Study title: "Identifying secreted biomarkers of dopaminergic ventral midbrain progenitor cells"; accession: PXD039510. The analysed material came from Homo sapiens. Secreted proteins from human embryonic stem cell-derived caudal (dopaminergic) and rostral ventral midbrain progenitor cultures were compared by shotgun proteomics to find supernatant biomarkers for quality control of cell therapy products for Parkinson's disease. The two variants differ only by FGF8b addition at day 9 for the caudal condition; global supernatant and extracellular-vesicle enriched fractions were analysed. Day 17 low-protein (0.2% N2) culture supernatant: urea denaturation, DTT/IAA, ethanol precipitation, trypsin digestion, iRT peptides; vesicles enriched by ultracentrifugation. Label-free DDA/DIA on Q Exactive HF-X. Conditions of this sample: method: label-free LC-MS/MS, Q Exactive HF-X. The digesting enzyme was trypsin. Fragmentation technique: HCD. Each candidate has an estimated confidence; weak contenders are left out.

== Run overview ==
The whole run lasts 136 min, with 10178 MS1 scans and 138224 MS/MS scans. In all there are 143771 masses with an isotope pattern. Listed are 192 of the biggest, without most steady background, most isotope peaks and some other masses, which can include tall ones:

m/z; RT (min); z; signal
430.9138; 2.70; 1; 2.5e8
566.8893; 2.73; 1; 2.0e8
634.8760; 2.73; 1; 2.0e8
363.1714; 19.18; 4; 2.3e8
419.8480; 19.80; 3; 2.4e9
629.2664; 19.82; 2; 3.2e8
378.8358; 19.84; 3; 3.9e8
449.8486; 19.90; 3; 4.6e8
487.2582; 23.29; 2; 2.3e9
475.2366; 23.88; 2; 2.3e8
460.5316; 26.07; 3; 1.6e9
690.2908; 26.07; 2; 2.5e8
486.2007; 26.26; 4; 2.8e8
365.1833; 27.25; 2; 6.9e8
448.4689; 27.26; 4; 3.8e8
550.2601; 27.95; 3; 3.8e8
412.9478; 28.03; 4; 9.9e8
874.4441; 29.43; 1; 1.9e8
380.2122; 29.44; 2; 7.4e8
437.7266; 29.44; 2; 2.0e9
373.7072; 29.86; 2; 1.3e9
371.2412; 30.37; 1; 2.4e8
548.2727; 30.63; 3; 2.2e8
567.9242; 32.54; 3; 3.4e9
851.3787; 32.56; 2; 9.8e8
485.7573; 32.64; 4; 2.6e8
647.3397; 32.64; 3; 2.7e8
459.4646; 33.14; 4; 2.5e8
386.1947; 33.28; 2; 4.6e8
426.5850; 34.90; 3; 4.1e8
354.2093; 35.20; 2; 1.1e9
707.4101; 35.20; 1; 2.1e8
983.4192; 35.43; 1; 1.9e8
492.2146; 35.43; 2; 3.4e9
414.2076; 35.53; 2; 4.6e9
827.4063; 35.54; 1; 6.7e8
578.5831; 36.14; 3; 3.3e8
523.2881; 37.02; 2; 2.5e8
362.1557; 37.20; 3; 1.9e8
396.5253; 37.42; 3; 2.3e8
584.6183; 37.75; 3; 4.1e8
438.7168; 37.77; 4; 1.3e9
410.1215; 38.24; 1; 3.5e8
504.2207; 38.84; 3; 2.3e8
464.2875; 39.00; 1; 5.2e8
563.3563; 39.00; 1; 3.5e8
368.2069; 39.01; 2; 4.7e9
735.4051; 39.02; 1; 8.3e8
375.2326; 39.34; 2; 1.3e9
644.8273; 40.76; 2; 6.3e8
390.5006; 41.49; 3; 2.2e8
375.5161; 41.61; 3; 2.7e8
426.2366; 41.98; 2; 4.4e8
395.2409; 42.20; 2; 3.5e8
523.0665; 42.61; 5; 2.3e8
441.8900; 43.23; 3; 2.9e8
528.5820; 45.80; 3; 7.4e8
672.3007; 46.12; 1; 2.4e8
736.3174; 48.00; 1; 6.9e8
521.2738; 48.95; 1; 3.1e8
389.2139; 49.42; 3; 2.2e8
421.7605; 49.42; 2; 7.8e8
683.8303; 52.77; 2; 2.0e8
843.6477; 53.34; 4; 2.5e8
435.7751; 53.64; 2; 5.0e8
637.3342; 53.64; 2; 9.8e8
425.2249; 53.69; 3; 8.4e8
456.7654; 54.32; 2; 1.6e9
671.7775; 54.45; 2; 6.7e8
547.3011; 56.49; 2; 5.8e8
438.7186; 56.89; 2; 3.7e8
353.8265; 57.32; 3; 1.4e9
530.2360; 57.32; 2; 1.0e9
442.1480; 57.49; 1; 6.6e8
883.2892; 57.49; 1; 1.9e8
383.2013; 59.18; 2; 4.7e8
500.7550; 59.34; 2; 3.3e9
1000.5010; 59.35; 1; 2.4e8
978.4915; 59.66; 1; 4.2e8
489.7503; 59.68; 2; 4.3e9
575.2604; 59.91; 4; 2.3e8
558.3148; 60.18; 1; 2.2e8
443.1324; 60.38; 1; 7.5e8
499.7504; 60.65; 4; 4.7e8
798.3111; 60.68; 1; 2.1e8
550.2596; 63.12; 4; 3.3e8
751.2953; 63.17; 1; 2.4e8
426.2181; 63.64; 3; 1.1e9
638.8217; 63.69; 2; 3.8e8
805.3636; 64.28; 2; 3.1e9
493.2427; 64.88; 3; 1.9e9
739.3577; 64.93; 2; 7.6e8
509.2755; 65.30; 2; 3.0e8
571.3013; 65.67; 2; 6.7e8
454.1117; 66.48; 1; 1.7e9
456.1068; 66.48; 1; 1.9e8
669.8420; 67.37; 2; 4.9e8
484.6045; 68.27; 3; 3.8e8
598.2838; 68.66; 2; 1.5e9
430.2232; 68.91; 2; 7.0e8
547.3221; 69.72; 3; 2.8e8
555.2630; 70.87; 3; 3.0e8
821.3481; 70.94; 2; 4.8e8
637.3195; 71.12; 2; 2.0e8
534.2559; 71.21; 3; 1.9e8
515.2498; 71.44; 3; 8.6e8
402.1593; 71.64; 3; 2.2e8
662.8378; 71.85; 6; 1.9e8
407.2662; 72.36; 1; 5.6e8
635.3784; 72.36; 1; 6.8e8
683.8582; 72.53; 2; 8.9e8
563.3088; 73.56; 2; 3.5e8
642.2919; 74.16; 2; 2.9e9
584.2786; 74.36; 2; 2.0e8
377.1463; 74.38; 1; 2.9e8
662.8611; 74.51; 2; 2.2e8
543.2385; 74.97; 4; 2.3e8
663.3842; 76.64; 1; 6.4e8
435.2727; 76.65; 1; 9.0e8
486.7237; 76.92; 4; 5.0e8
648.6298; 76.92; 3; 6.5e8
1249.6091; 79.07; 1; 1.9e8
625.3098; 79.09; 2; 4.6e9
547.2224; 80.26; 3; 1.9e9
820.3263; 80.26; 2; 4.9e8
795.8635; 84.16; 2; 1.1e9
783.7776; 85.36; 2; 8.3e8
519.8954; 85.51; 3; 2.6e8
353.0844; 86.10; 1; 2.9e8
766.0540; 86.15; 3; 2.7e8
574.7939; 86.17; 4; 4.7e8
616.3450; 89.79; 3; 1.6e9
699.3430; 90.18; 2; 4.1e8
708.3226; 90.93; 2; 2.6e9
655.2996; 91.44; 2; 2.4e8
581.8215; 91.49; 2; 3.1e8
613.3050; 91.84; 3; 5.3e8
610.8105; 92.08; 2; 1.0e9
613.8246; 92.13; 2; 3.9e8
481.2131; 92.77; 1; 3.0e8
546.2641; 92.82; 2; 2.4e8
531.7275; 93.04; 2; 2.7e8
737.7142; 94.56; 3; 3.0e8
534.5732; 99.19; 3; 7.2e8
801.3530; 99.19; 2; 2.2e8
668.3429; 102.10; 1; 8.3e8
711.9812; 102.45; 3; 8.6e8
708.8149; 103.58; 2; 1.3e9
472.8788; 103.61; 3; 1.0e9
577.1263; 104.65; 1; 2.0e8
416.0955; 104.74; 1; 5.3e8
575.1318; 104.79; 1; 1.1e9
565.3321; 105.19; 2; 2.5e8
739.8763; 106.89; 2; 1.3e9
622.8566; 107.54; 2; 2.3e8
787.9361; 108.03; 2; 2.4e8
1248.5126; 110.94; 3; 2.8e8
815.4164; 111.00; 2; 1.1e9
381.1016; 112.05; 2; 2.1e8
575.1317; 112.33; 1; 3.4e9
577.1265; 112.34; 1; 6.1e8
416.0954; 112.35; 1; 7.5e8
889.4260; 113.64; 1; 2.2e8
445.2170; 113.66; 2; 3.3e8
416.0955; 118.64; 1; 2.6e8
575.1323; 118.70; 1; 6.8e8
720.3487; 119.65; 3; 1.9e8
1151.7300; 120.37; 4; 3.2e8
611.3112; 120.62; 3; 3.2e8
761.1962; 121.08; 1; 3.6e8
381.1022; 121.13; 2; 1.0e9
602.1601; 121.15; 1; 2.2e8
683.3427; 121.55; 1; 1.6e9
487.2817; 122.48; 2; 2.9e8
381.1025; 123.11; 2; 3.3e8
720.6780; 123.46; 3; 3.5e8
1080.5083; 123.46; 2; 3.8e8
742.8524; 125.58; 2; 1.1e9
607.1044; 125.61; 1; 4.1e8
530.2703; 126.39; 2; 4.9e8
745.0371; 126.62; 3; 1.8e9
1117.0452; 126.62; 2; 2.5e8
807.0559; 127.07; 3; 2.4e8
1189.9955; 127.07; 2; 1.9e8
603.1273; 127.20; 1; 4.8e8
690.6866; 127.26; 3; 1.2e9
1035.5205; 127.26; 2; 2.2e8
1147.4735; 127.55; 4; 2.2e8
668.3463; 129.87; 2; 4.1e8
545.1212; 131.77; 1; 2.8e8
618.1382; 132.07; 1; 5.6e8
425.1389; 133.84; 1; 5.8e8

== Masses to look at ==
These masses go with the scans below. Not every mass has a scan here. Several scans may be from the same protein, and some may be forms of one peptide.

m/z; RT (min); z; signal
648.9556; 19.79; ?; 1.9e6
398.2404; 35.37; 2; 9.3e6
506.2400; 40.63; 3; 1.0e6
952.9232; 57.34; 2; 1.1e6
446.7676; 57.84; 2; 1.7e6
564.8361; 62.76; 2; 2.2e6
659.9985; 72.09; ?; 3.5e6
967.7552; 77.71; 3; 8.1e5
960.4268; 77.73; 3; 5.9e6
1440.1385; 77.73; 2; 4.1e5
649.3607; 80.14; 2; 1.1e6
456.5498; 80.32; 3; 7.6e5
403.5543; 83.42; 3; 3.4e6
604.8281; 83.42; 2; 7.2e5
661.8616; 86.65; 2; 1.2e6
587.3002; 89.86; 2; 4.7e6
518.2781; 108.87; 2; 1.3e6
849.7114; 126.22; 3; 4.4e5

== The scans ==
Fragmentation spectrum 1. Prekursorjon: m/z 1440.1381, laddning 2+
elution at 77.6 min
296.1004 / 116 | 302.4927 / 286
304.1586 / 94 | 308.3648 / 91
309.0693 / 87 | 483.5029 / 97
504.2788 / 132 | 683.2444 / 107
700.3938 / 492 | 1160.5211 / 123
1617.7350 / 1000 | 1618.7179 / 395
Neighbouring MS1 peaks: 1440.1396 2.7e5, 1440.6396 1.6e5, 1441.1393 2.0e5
Assignments: 1617.7350 is y15, 700.3938 is y6, 504.2788 is y4, 1160.5211 is y10, 304.1586 is y2
Leading candidate: TALETESQDSAEPSGSEEESDPVSLER (0.60)

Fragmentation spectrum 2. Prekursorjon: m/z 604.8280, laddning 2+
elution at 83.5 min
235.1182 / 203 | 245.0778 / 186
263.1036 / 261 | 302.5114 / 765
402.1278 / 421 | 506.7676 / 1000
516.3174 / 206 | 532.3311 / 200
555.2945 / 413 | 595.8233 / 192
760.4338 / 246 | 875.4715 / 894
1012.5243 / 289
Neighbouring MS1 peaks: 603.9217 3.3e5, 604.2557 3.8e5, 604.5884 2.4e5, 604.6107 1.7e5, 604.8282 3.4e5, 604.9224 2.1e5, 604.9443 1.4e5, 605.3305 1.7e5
Assignments: 506.7676 is y8(2+), 875.4715 is y7, 555.2945 is y9(2+), 1012.5243 is y8, 760.4338 is y6, 235.1182 is internal PH, 532.3311 is y4, 595.8233 is precursor-H2O(2+)
Leading candidate: VPHDLDMLLR (0.99)

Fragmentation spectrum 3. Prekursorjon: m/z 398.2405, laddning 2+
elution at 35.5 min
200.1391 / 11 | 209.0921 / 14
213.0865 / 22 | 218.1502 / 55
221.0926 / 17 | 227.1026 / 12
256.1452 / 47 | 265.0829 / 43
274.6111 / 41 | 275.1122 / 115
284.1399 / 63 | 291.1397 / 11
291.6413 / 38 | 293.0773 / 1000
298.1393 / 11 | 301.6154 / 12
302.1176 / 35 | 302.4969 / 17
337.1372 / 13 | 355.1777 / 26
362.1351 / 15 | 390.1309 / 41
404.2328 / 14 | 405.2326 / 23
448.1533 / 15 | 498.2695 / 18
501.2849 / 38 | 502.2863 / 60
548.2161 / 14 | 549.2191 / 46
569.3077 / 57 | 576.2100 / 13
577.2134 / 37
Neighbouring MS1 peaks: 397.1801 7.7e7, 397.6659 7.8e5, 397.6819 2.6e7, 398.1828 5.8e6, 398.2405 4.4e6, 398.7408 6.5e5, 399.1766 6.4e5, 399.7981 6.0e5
Assignments: 569.3077 is y5, 498.2695 is y4
Leading candidate: IIAPPER (0.50)

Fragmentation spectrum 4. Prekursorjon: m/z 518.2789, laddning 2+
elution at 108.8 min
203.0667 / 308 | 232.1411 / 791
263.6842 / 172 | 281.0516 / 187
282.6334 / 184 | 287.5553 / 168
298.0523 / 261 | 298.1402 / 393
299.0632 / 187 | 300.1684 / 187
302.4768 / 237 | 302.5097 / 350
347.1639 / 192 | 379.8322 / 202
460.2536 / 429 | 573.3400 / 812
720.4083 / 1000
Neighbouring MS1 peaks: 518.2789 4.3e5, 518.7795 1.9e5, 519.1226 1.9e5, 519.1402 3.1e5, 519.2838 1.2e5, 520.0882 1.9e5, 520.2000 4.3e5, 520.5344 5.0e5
Assignments: 720.4083 is y6, 573.3400 is y5, 232.1411 is y2, 460.2536 is y4, 298.1402 is b3-H2O, 203.0667 is b2, 347.1639 is y3
Leading candidate: DSLFILDGR (0.99)

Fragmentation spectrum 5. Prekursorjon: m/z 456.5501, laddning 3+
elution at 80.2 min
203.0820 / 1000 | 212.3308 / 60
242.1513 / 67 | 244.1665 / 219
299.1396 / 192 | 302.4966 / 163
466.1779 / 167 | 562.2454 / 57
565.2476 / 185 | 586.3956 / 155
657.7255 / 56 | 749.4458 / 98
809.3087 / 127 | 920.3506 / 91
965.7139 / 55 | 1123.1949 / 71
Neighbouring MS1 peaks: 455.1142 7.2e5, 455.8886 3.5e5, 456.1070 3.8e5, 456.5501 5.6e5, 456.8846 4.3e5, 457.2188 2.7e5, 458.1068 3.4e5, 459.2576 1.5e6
Assignments: 244.1665 is y2, 565.2476 is y4, 466.1779 is y3, 809.3087 is y6, 920.3506 is y7-NH3
Leading candidate: LLGFQDEVC(cys)PK (0.40)

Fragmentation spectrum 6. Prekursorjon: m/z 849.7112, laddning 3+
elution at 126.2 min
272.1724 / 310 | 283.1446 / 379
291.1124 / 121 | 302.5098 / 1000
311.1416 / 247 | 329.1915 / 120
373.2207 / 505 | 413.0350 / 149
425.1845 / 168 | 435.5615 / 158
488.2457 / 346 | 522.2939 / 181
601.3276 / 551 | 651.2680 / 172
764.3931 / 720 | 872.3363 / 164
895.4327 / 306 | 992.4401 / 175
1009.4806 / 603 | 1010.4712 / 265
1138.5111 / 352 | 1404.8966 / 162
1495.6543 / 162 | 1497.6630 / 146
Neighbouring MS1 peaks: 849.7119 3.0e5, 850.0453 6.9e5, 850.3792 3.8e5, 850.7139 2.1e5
Assignments: 764.3931 is y6, 1009.4806 is y8, 601.3276 is y5, 373.2207 is y3, 283.1446 is a2, 1138.5111 is y9, 488.2457 is y4, 272.1724 is y2, 895.4327 is y7, 311.1416 is b2, 992.4401 is y8-NH3, 651.2680 is b5, 425.1845 is b3, 1495.6543 is y12
Leading candidate: YFNPESWQEDLENMYLDTPR (0.99)

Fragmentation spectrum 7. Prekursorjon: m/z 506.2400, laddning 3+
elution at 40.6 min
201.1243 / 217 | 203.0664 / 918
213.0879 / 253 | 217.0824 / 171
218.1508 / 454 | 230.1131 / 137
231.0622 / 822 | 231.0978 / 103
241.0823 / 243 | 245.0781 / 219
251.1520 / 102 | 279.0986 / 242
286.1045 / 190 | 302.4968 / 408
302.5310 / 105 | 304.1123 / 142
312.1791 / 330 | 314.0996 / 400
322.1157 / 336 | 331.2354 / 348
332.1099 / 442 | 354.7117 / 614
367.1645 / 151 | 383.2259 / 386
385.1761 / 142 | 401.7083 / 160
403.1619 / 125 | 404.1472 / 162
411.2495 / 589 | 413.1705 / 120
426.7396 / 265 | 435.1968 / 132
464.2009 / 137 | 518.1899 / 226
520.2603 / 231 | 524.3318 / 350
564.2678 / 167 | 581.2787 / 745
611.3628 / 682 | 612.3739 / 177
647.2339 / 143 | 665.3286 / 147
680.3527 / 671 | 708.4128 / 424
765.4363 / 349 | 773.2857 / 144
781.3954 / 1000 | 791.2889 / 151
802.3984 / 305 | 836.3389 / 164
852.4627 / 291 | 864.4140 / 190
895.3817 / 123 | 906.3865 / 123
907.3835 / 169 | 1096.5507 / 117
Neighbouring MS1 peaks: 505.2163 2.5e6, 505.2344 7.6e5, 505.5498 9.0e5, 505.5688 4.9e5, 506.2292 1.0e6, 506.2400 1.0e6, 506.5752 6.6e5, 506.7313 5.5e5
Assignments: 611.3628 is y5, 354.7117 is y6(2+), 411.2495 is y3, 332.1099 is internal DES, 708.4128 is y6, 314.0996 is internal DES-H2O, 383.2259 is y7(2+), 524.3318 is y4, 765.4363 is y7, 312.1791 is y2, 852.4627 is y8, 426.7396 is y8(2+), 241.0823 is b2-NH3, 518.1899 is b4-H2O, 404.1472 is b3-NH3, 791.2889 is b7-H2O, 647.2339 is b5-H2O, 230.1131 is a2, 403.1619 is b3-H2O, 1096.5507 is y10
Leading candidate: QEYDESGPSIVHR (0.99)

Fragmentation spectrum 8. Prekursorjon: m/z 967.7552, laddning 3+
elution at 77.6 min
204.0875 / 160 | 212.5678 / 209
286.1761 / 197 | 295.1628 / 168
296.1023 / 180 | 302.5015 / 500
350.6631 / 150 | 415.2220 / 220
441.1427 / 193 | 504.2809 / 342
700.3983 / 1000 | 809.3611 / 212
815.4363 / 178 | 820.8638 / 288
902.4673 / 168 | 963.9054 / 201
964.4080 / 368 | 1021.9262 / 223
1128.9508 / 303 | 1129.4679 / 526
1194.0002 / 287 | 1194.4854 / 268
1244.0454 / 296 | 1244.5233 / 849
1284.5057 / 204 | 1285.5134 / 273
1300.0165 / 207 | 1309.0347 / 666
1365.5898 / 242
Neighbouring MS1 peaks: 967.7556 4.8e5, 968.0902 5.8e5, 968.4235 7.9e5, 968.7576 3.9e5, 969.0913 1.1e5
Assignments: 700.3983 is y6, 964.4080 is y18(2+) isotope, 504.2809 is y4, 1128.9508 is y21(2+), 1285.5134 is b12 isotope, 415.2220 is b4, 809.3611 is y15(2+), 1300.0165 is y24-NH3(2+), 1284.5057 is b12, 963.9054 is y18(2+), 286.1761 is b3, 815.4363 is y7, 902.4673 is y8
Leading candidate: TALETESQDSAEPSGSEEESDPVSLER, carrying a sodium ion in place of a proton (+21.982 Da) at an undetermined site (0.40)

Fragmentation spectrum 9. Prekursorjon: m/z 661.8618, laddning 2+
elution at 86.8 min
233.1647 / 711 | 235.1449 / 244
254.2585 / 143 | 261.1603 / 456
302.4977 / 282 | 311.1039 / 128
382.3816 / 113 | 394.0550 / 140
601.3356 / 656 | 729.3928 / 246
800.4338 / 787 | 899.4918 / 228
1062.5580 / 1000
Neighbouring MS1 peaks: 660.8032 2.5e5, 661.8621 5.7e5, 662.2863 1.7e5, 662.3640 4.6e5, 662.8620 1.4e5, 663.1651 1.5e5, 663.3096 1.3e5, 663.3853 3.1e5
Assignments: 1062.5580 is y9, 800.4338 is y7, 233.1647 is a2, 601.3356 is y5, 261.1603 is b2, 729.3928 is y6, 899.4918 is y8
Leading candidate: FIYVAQPTLDR (0.99)

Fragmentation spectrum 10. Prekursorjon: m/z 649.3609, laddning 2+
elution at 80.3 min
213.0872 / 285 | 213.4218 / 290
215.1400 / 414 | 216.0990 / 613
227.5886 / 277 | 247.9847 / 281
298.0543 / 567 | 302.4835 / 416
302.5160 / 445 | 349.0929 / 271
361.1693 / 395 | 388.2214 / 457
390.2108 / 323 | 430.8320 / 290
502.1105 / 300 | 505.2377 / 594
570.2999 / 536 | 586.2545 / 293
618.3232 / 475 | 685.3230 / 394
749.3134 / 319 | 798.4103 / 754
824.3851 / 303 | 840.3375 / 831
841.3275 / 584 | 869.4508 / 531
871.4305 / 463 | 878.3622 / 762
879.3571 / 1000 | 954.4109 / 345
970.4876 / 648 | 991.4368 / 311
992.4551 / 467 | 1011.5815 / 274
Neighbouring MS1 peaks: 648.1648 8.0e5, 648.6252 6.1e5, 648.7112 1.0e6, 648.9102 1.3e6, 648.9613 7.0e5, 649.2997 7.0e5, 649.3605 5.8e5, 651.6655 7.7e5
Assignments: 798.4103 is y8, 970.4876 is y10, 570.2999 is y6, 869.4508 is y9, 215.1400 is b2, 685.3230 is y7
Leading candidate: LTLTALDGGSPPR (0.99)

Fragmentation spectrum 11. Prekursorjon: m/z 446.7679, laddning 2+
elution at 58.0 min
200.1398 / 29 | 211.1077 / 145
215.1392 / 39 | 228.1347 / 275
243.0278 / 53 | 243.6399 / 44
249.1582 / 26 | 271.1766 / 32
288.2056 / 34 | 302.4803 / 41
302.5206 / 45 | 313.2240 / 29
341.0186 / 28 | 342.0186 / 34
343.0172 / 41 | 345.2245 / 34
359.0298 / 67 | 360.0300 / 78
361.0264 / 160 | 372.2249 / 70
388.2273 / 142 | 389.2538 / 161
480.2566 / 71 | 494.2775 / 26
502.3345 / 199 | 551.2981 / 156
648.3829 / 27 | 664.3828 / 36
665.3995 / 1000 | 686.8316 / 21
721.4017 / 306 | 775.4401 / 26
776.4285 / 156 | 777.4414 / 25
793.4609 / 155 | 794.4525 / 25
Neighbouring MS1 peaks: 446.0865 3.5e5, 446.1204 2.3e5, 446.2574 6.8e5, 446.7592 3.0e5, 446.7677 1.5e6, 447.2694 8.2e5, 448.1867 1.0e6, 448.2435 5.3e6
Assignments: 665.3995 is y5, 228.1347 is b2, 502.3345 is y4, 389.2538 is y3, 776.4285 is y6-NH3, 793.4609 is y6, 211.1077 is b2-NH3, 388.2273 is y6-H2O(2+), 372.2249 is y3-NH3, 215.1392 is internal IT, 288.2056 is y2, 271.1766 is y2-NH3, 200.1398 is a2, 648.3829 is y5-NH3, 775.4401 is y6-H2O
Leading candidate: VQYITIR (0.99)

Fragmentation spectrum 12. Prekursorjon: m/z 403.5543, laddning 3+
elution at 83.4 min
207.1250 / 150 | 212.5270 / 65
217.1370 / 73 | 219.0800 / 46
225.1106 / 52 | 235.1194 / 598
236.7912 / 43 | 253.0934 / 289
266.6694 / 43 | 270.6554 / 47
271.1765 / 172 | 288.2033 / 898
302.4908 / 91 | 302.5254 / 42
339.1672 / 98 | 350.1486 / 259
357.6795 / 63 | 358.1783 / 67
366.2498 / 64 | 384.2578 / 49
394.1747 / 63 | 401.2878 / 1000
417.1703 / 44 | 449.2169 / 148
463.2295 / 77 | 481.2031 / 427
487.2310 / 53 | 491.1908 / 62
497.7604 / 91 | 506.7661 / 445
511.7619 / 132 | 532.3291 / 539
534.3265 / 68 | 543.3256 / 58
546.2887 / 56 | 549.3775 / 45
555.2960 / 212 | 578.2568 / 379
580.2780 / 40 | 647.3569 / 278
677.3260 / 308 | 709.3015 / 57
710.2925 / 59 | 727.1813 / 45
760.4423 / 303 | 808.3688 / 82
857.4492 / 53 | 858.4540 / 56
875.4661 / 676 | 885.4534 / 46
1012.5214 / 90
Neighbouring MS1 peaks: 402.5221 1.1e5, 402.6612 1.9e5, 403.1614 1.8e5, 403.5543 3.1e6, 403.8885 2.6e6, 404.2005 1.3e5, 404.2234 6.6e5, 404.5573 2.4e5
Same neutral mass as scan 2, at another charge and at about the same time. Recurring here: that scan's y4, y6, y7, y8, y8(2+) and y9(2+).
Assignments: 401.2878 is y3, 288.2033 is y2, 875.4661 is y7, 235.1194 is internal PH, 532.3291 is y4, 506.7661 is y8(2+), 481.2031 is internal HDLD, 578.2568 is internal PHDLD, 677.3260 is b6, 760.4423 is y6, 253.0934 is internal HD, 647.3569 is y5, 350.1486 is internal PHD, 555.2960 is y9(2+), 271.1765 is y2-NH3, 207.1250 is internal PH-CO, 449.2169 is b4, 339.1672 is b6(2+), 497.7604 is y8-H2O(2+), 1012.5214 is y8, 808.3688 is b7, 463.2295 is internal PHDL, 709.3015 is internal PHDLDM, 546.2887 is y9-H2O(2+), 858.4540 is y7-H2O isotope, 857.4492 is y7-H2O, 225.1106 is b4(2+), 384.2578 is y3-NH3, 266.6694 is y4(2+)
Leading candidate: VPHDLDMLLR (0.99)

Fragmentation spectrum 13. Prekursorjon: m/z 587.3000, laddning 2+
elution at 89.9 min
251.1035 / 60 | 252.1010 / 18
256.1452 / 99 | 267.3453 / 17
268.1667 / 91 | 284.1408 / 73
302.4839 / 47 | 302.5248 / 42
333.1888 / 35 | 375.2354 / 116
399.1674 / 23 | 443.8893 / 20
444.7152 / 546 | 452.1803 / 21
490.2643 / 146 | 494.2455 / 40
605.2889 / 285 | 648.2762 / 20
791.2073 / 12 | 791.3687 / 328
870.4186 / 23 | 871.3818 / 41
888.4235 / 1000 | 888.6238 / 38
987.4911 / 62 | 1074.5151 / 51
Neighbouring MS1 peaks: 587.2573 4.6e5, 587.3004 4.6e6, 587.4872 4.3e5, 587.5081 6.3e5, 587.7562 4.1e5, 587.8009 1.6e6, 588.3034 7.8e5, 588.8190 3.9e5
Assignments: 888.4235 is y7, 444.7152 is y7(2+), 791.3687 is y6, 605.2889 is y5, 490.2643 is y4, 375.2354 is y3, 256.1452 is internal PW-CO, 268.1667 is b3-H2O, 284.1408 is internal PW, 987.4911 is y8, 1074.5151 is y9, 494.2455 is y8(2+), 870.4186 is y7-H2O, 399.1674 is internal PWD
Leading candidate: VSVPWDDSLR (0.99)

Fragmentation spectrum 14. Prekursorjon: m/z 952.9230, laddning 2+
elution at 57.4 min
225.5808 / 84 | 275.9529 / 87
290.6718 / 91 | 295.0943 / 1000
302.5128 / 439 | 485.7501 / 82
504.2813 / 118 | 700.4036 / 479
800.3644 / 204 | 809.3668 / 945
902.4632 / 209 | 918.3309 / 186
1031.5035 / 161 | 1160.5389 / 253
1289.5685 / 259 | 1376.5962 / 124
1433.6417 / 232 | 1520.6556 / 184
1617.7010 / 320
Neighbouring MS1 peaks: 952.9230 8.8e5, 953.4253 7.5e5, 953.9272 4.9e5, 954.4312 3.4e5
Assignments: 809.3668 is y15(2+), 700.4036 is y6, 1617.7010 is y15, 1289.5685 is y11, 1160.5389 is y10, 1433.6417 is y13, 902.4632 is y8, 800.3644 is y15-H2O(2+), 1520.6556 is y14, 1031.5035 is y9, 1376.5962 is y12, 504.2813 is y4
Leading candidate: SAEPSGSEEESDPVSLER (0.99)

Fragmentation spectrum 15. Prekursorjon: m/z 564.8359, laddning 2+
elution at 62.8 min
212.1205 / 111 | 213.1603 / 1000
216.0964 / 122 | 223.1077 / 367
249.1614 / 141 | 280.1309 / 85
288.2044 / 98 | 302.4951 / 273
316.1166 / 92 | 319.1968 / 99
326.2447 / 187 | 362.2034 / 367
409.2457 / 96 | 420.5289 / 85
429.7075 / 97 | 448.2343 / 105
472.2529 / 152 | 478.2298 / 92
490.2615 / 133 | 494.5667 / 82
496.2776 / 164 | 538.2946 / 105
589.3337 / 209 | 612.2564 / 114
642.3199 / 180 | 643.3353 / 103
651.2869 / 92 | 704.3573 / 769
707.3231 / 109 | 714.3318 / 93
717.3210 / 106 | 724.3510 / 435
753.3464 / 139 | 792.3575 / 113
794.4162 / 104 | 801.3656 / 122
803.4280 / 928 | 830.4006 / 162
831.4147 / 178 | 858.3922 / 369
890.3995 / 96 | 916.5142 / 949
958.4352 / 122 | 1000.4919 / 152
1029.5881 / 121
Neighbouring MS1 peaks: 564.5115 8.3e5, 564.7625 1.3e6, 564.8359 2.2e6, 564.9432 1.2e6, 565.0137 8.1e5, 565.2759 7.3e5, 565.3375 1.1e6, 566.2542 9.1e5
Assignments: 213.1603 is b2, 916.5142 is y8, 803.4280 is y7, 704.3573 is y6, 362.2034 is y3, 589.3337 is y5, 326.2447 is b3, 472.2529 is y4-H2O, 490.2615 is y4, 216.0964 is internal QS, 1029.5881 is y9
Leading candidate: VLIVDVQSQK (0.99)

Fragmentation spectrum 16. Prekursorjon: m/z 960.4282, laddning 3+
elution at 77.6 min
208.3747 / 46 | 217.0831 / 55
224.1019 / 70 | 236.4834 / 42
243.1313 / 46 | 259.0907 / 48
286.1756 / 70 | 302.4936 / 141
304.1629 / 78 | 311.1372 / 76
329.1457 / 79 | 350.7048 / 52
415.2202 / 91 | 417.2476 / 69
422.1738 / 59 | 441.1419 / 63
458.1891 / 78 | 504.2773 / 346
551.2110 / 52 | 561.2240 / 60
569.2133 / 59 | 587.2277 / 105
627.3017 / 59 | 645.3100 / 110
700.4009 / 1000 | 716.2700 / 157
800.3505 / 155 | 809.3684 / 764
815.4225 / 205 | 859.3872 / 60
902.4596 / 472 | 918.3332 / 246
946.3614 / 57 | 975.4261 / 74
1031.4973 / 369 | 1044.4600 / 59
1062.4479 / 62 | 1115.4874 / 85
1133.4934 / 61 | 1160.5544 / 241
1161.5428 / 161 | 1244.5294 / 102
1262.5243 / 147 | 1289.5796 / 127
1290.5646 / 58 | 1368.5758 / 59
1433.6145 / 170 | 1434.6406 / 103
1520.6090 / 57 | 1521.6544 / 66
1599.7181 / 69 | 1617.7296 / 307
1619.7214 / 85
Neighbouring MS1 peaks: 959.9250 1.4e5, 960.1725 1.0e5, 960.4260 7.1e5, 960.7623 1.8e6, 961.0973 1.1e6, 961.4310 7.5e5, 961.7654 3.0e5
Relative to scan 14, this peptide measures about 974.43 Da heavier. The peaks in common include that scan's y6, y8, y9, y10, y11, y13, y15 and y15(2+).
Assignments: 700.4009 is y6, 809.3684 is y15(2+), 902.4596 is y8, 1031.4973 is y9, 504.2773 is y4, 1617.7296 is y15, 1160.5544 is y10, 815.4225 is y7, 1433.6145 is y13, 800.3505 is y15-H2O(2+), 1262.5243 is b12, 1289.5796 is y11, 645.3100 is b6, 587.2277 is internal PSGSEE, 1244.5294 is b12-H2O, 415.2202 is b4, 1115.4874 is b11-H2O, 329.1457 is internal PSGS, 304.1629 is y2, 458.1891 is internal PSGSE, 975.4261 is b9, 286.1756 is b3, 1599.7181 is y15-H2O, 417.2476 is y3, 1062.4479 is b10, 1133.4934 is b11, 627.3017 is b6-H2O, 1044.4600 is b10-H2O, 217.0831 is internal ES, 350.7048 is y6(2+), 259.0907 is internal EE
Leading candidate: TALETESQDSAEPSGSEEESDPVSLER (0.99)

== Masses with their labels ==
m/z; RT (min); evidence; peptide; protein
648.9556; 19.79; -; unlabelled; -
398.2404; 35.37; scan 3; IIAPPER (uncertain); ACTG1 (or a close relative), if the peptide is right
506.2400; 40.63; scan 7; QEYDESGPSIVHR; ACTG1 (or a close relative)
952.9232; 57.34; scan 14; SAEPSGSEEESDPVSLER; NES
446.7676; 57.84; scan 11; VQYITIR; FSTL5
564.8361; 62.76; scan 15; VLIVDVQSQK; FSTL5
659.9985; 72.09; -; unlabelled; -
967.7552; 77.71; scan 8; TALETESQDSAEPSGSEEESDPVSLER with a sodium ion in place of a proton (+21.982 Da); the site is not settled (only a guess); NES, if the peptide is right
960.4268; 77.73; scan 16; TALETESQDSAEPSGSEEESDPVSLER; NES
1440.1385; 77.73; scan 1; TALETESQDSAEPSGSEEESDPVSLER (uncertain); NES, if the peptide is right
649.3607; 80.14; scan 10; LTLTALDGGSPPR; PCDHB2 (or a close relative)
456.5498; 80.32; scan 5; LLGFQDEVC(cys)PK (only a guess); FSTL5, if the peptide is right
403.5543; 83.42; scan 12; VPHDLDMLLR; PLTP
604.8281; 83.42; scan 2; VPHDLDMLLR; PLTP
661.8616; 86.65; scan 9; FIYVAQPTLDR; FSTL5
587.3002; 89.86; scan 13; VSVPWDDSLR; NES
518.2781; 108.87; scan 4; DSLFILDGR; FSTL5
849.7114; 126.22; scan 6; YFNPESWQEDLENMYLDTPR; PDGFD

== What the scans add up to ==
- Scans 4, 9, 11 and 15: 4 peptides of Follistatin-related protein 5 (FSTL5, Q8N475). These scans cover residues 513-533, 718-724 and 816-824 of its 847 residues. Scan 5 may belong here too.
- Scans 13, 14 and 16: 3 peptides of Nestin (NES, P48681). These scans cover residues 1465-1474 and 1483-1509 of its 1621 residues. Scans 1 and 8 may belong here too.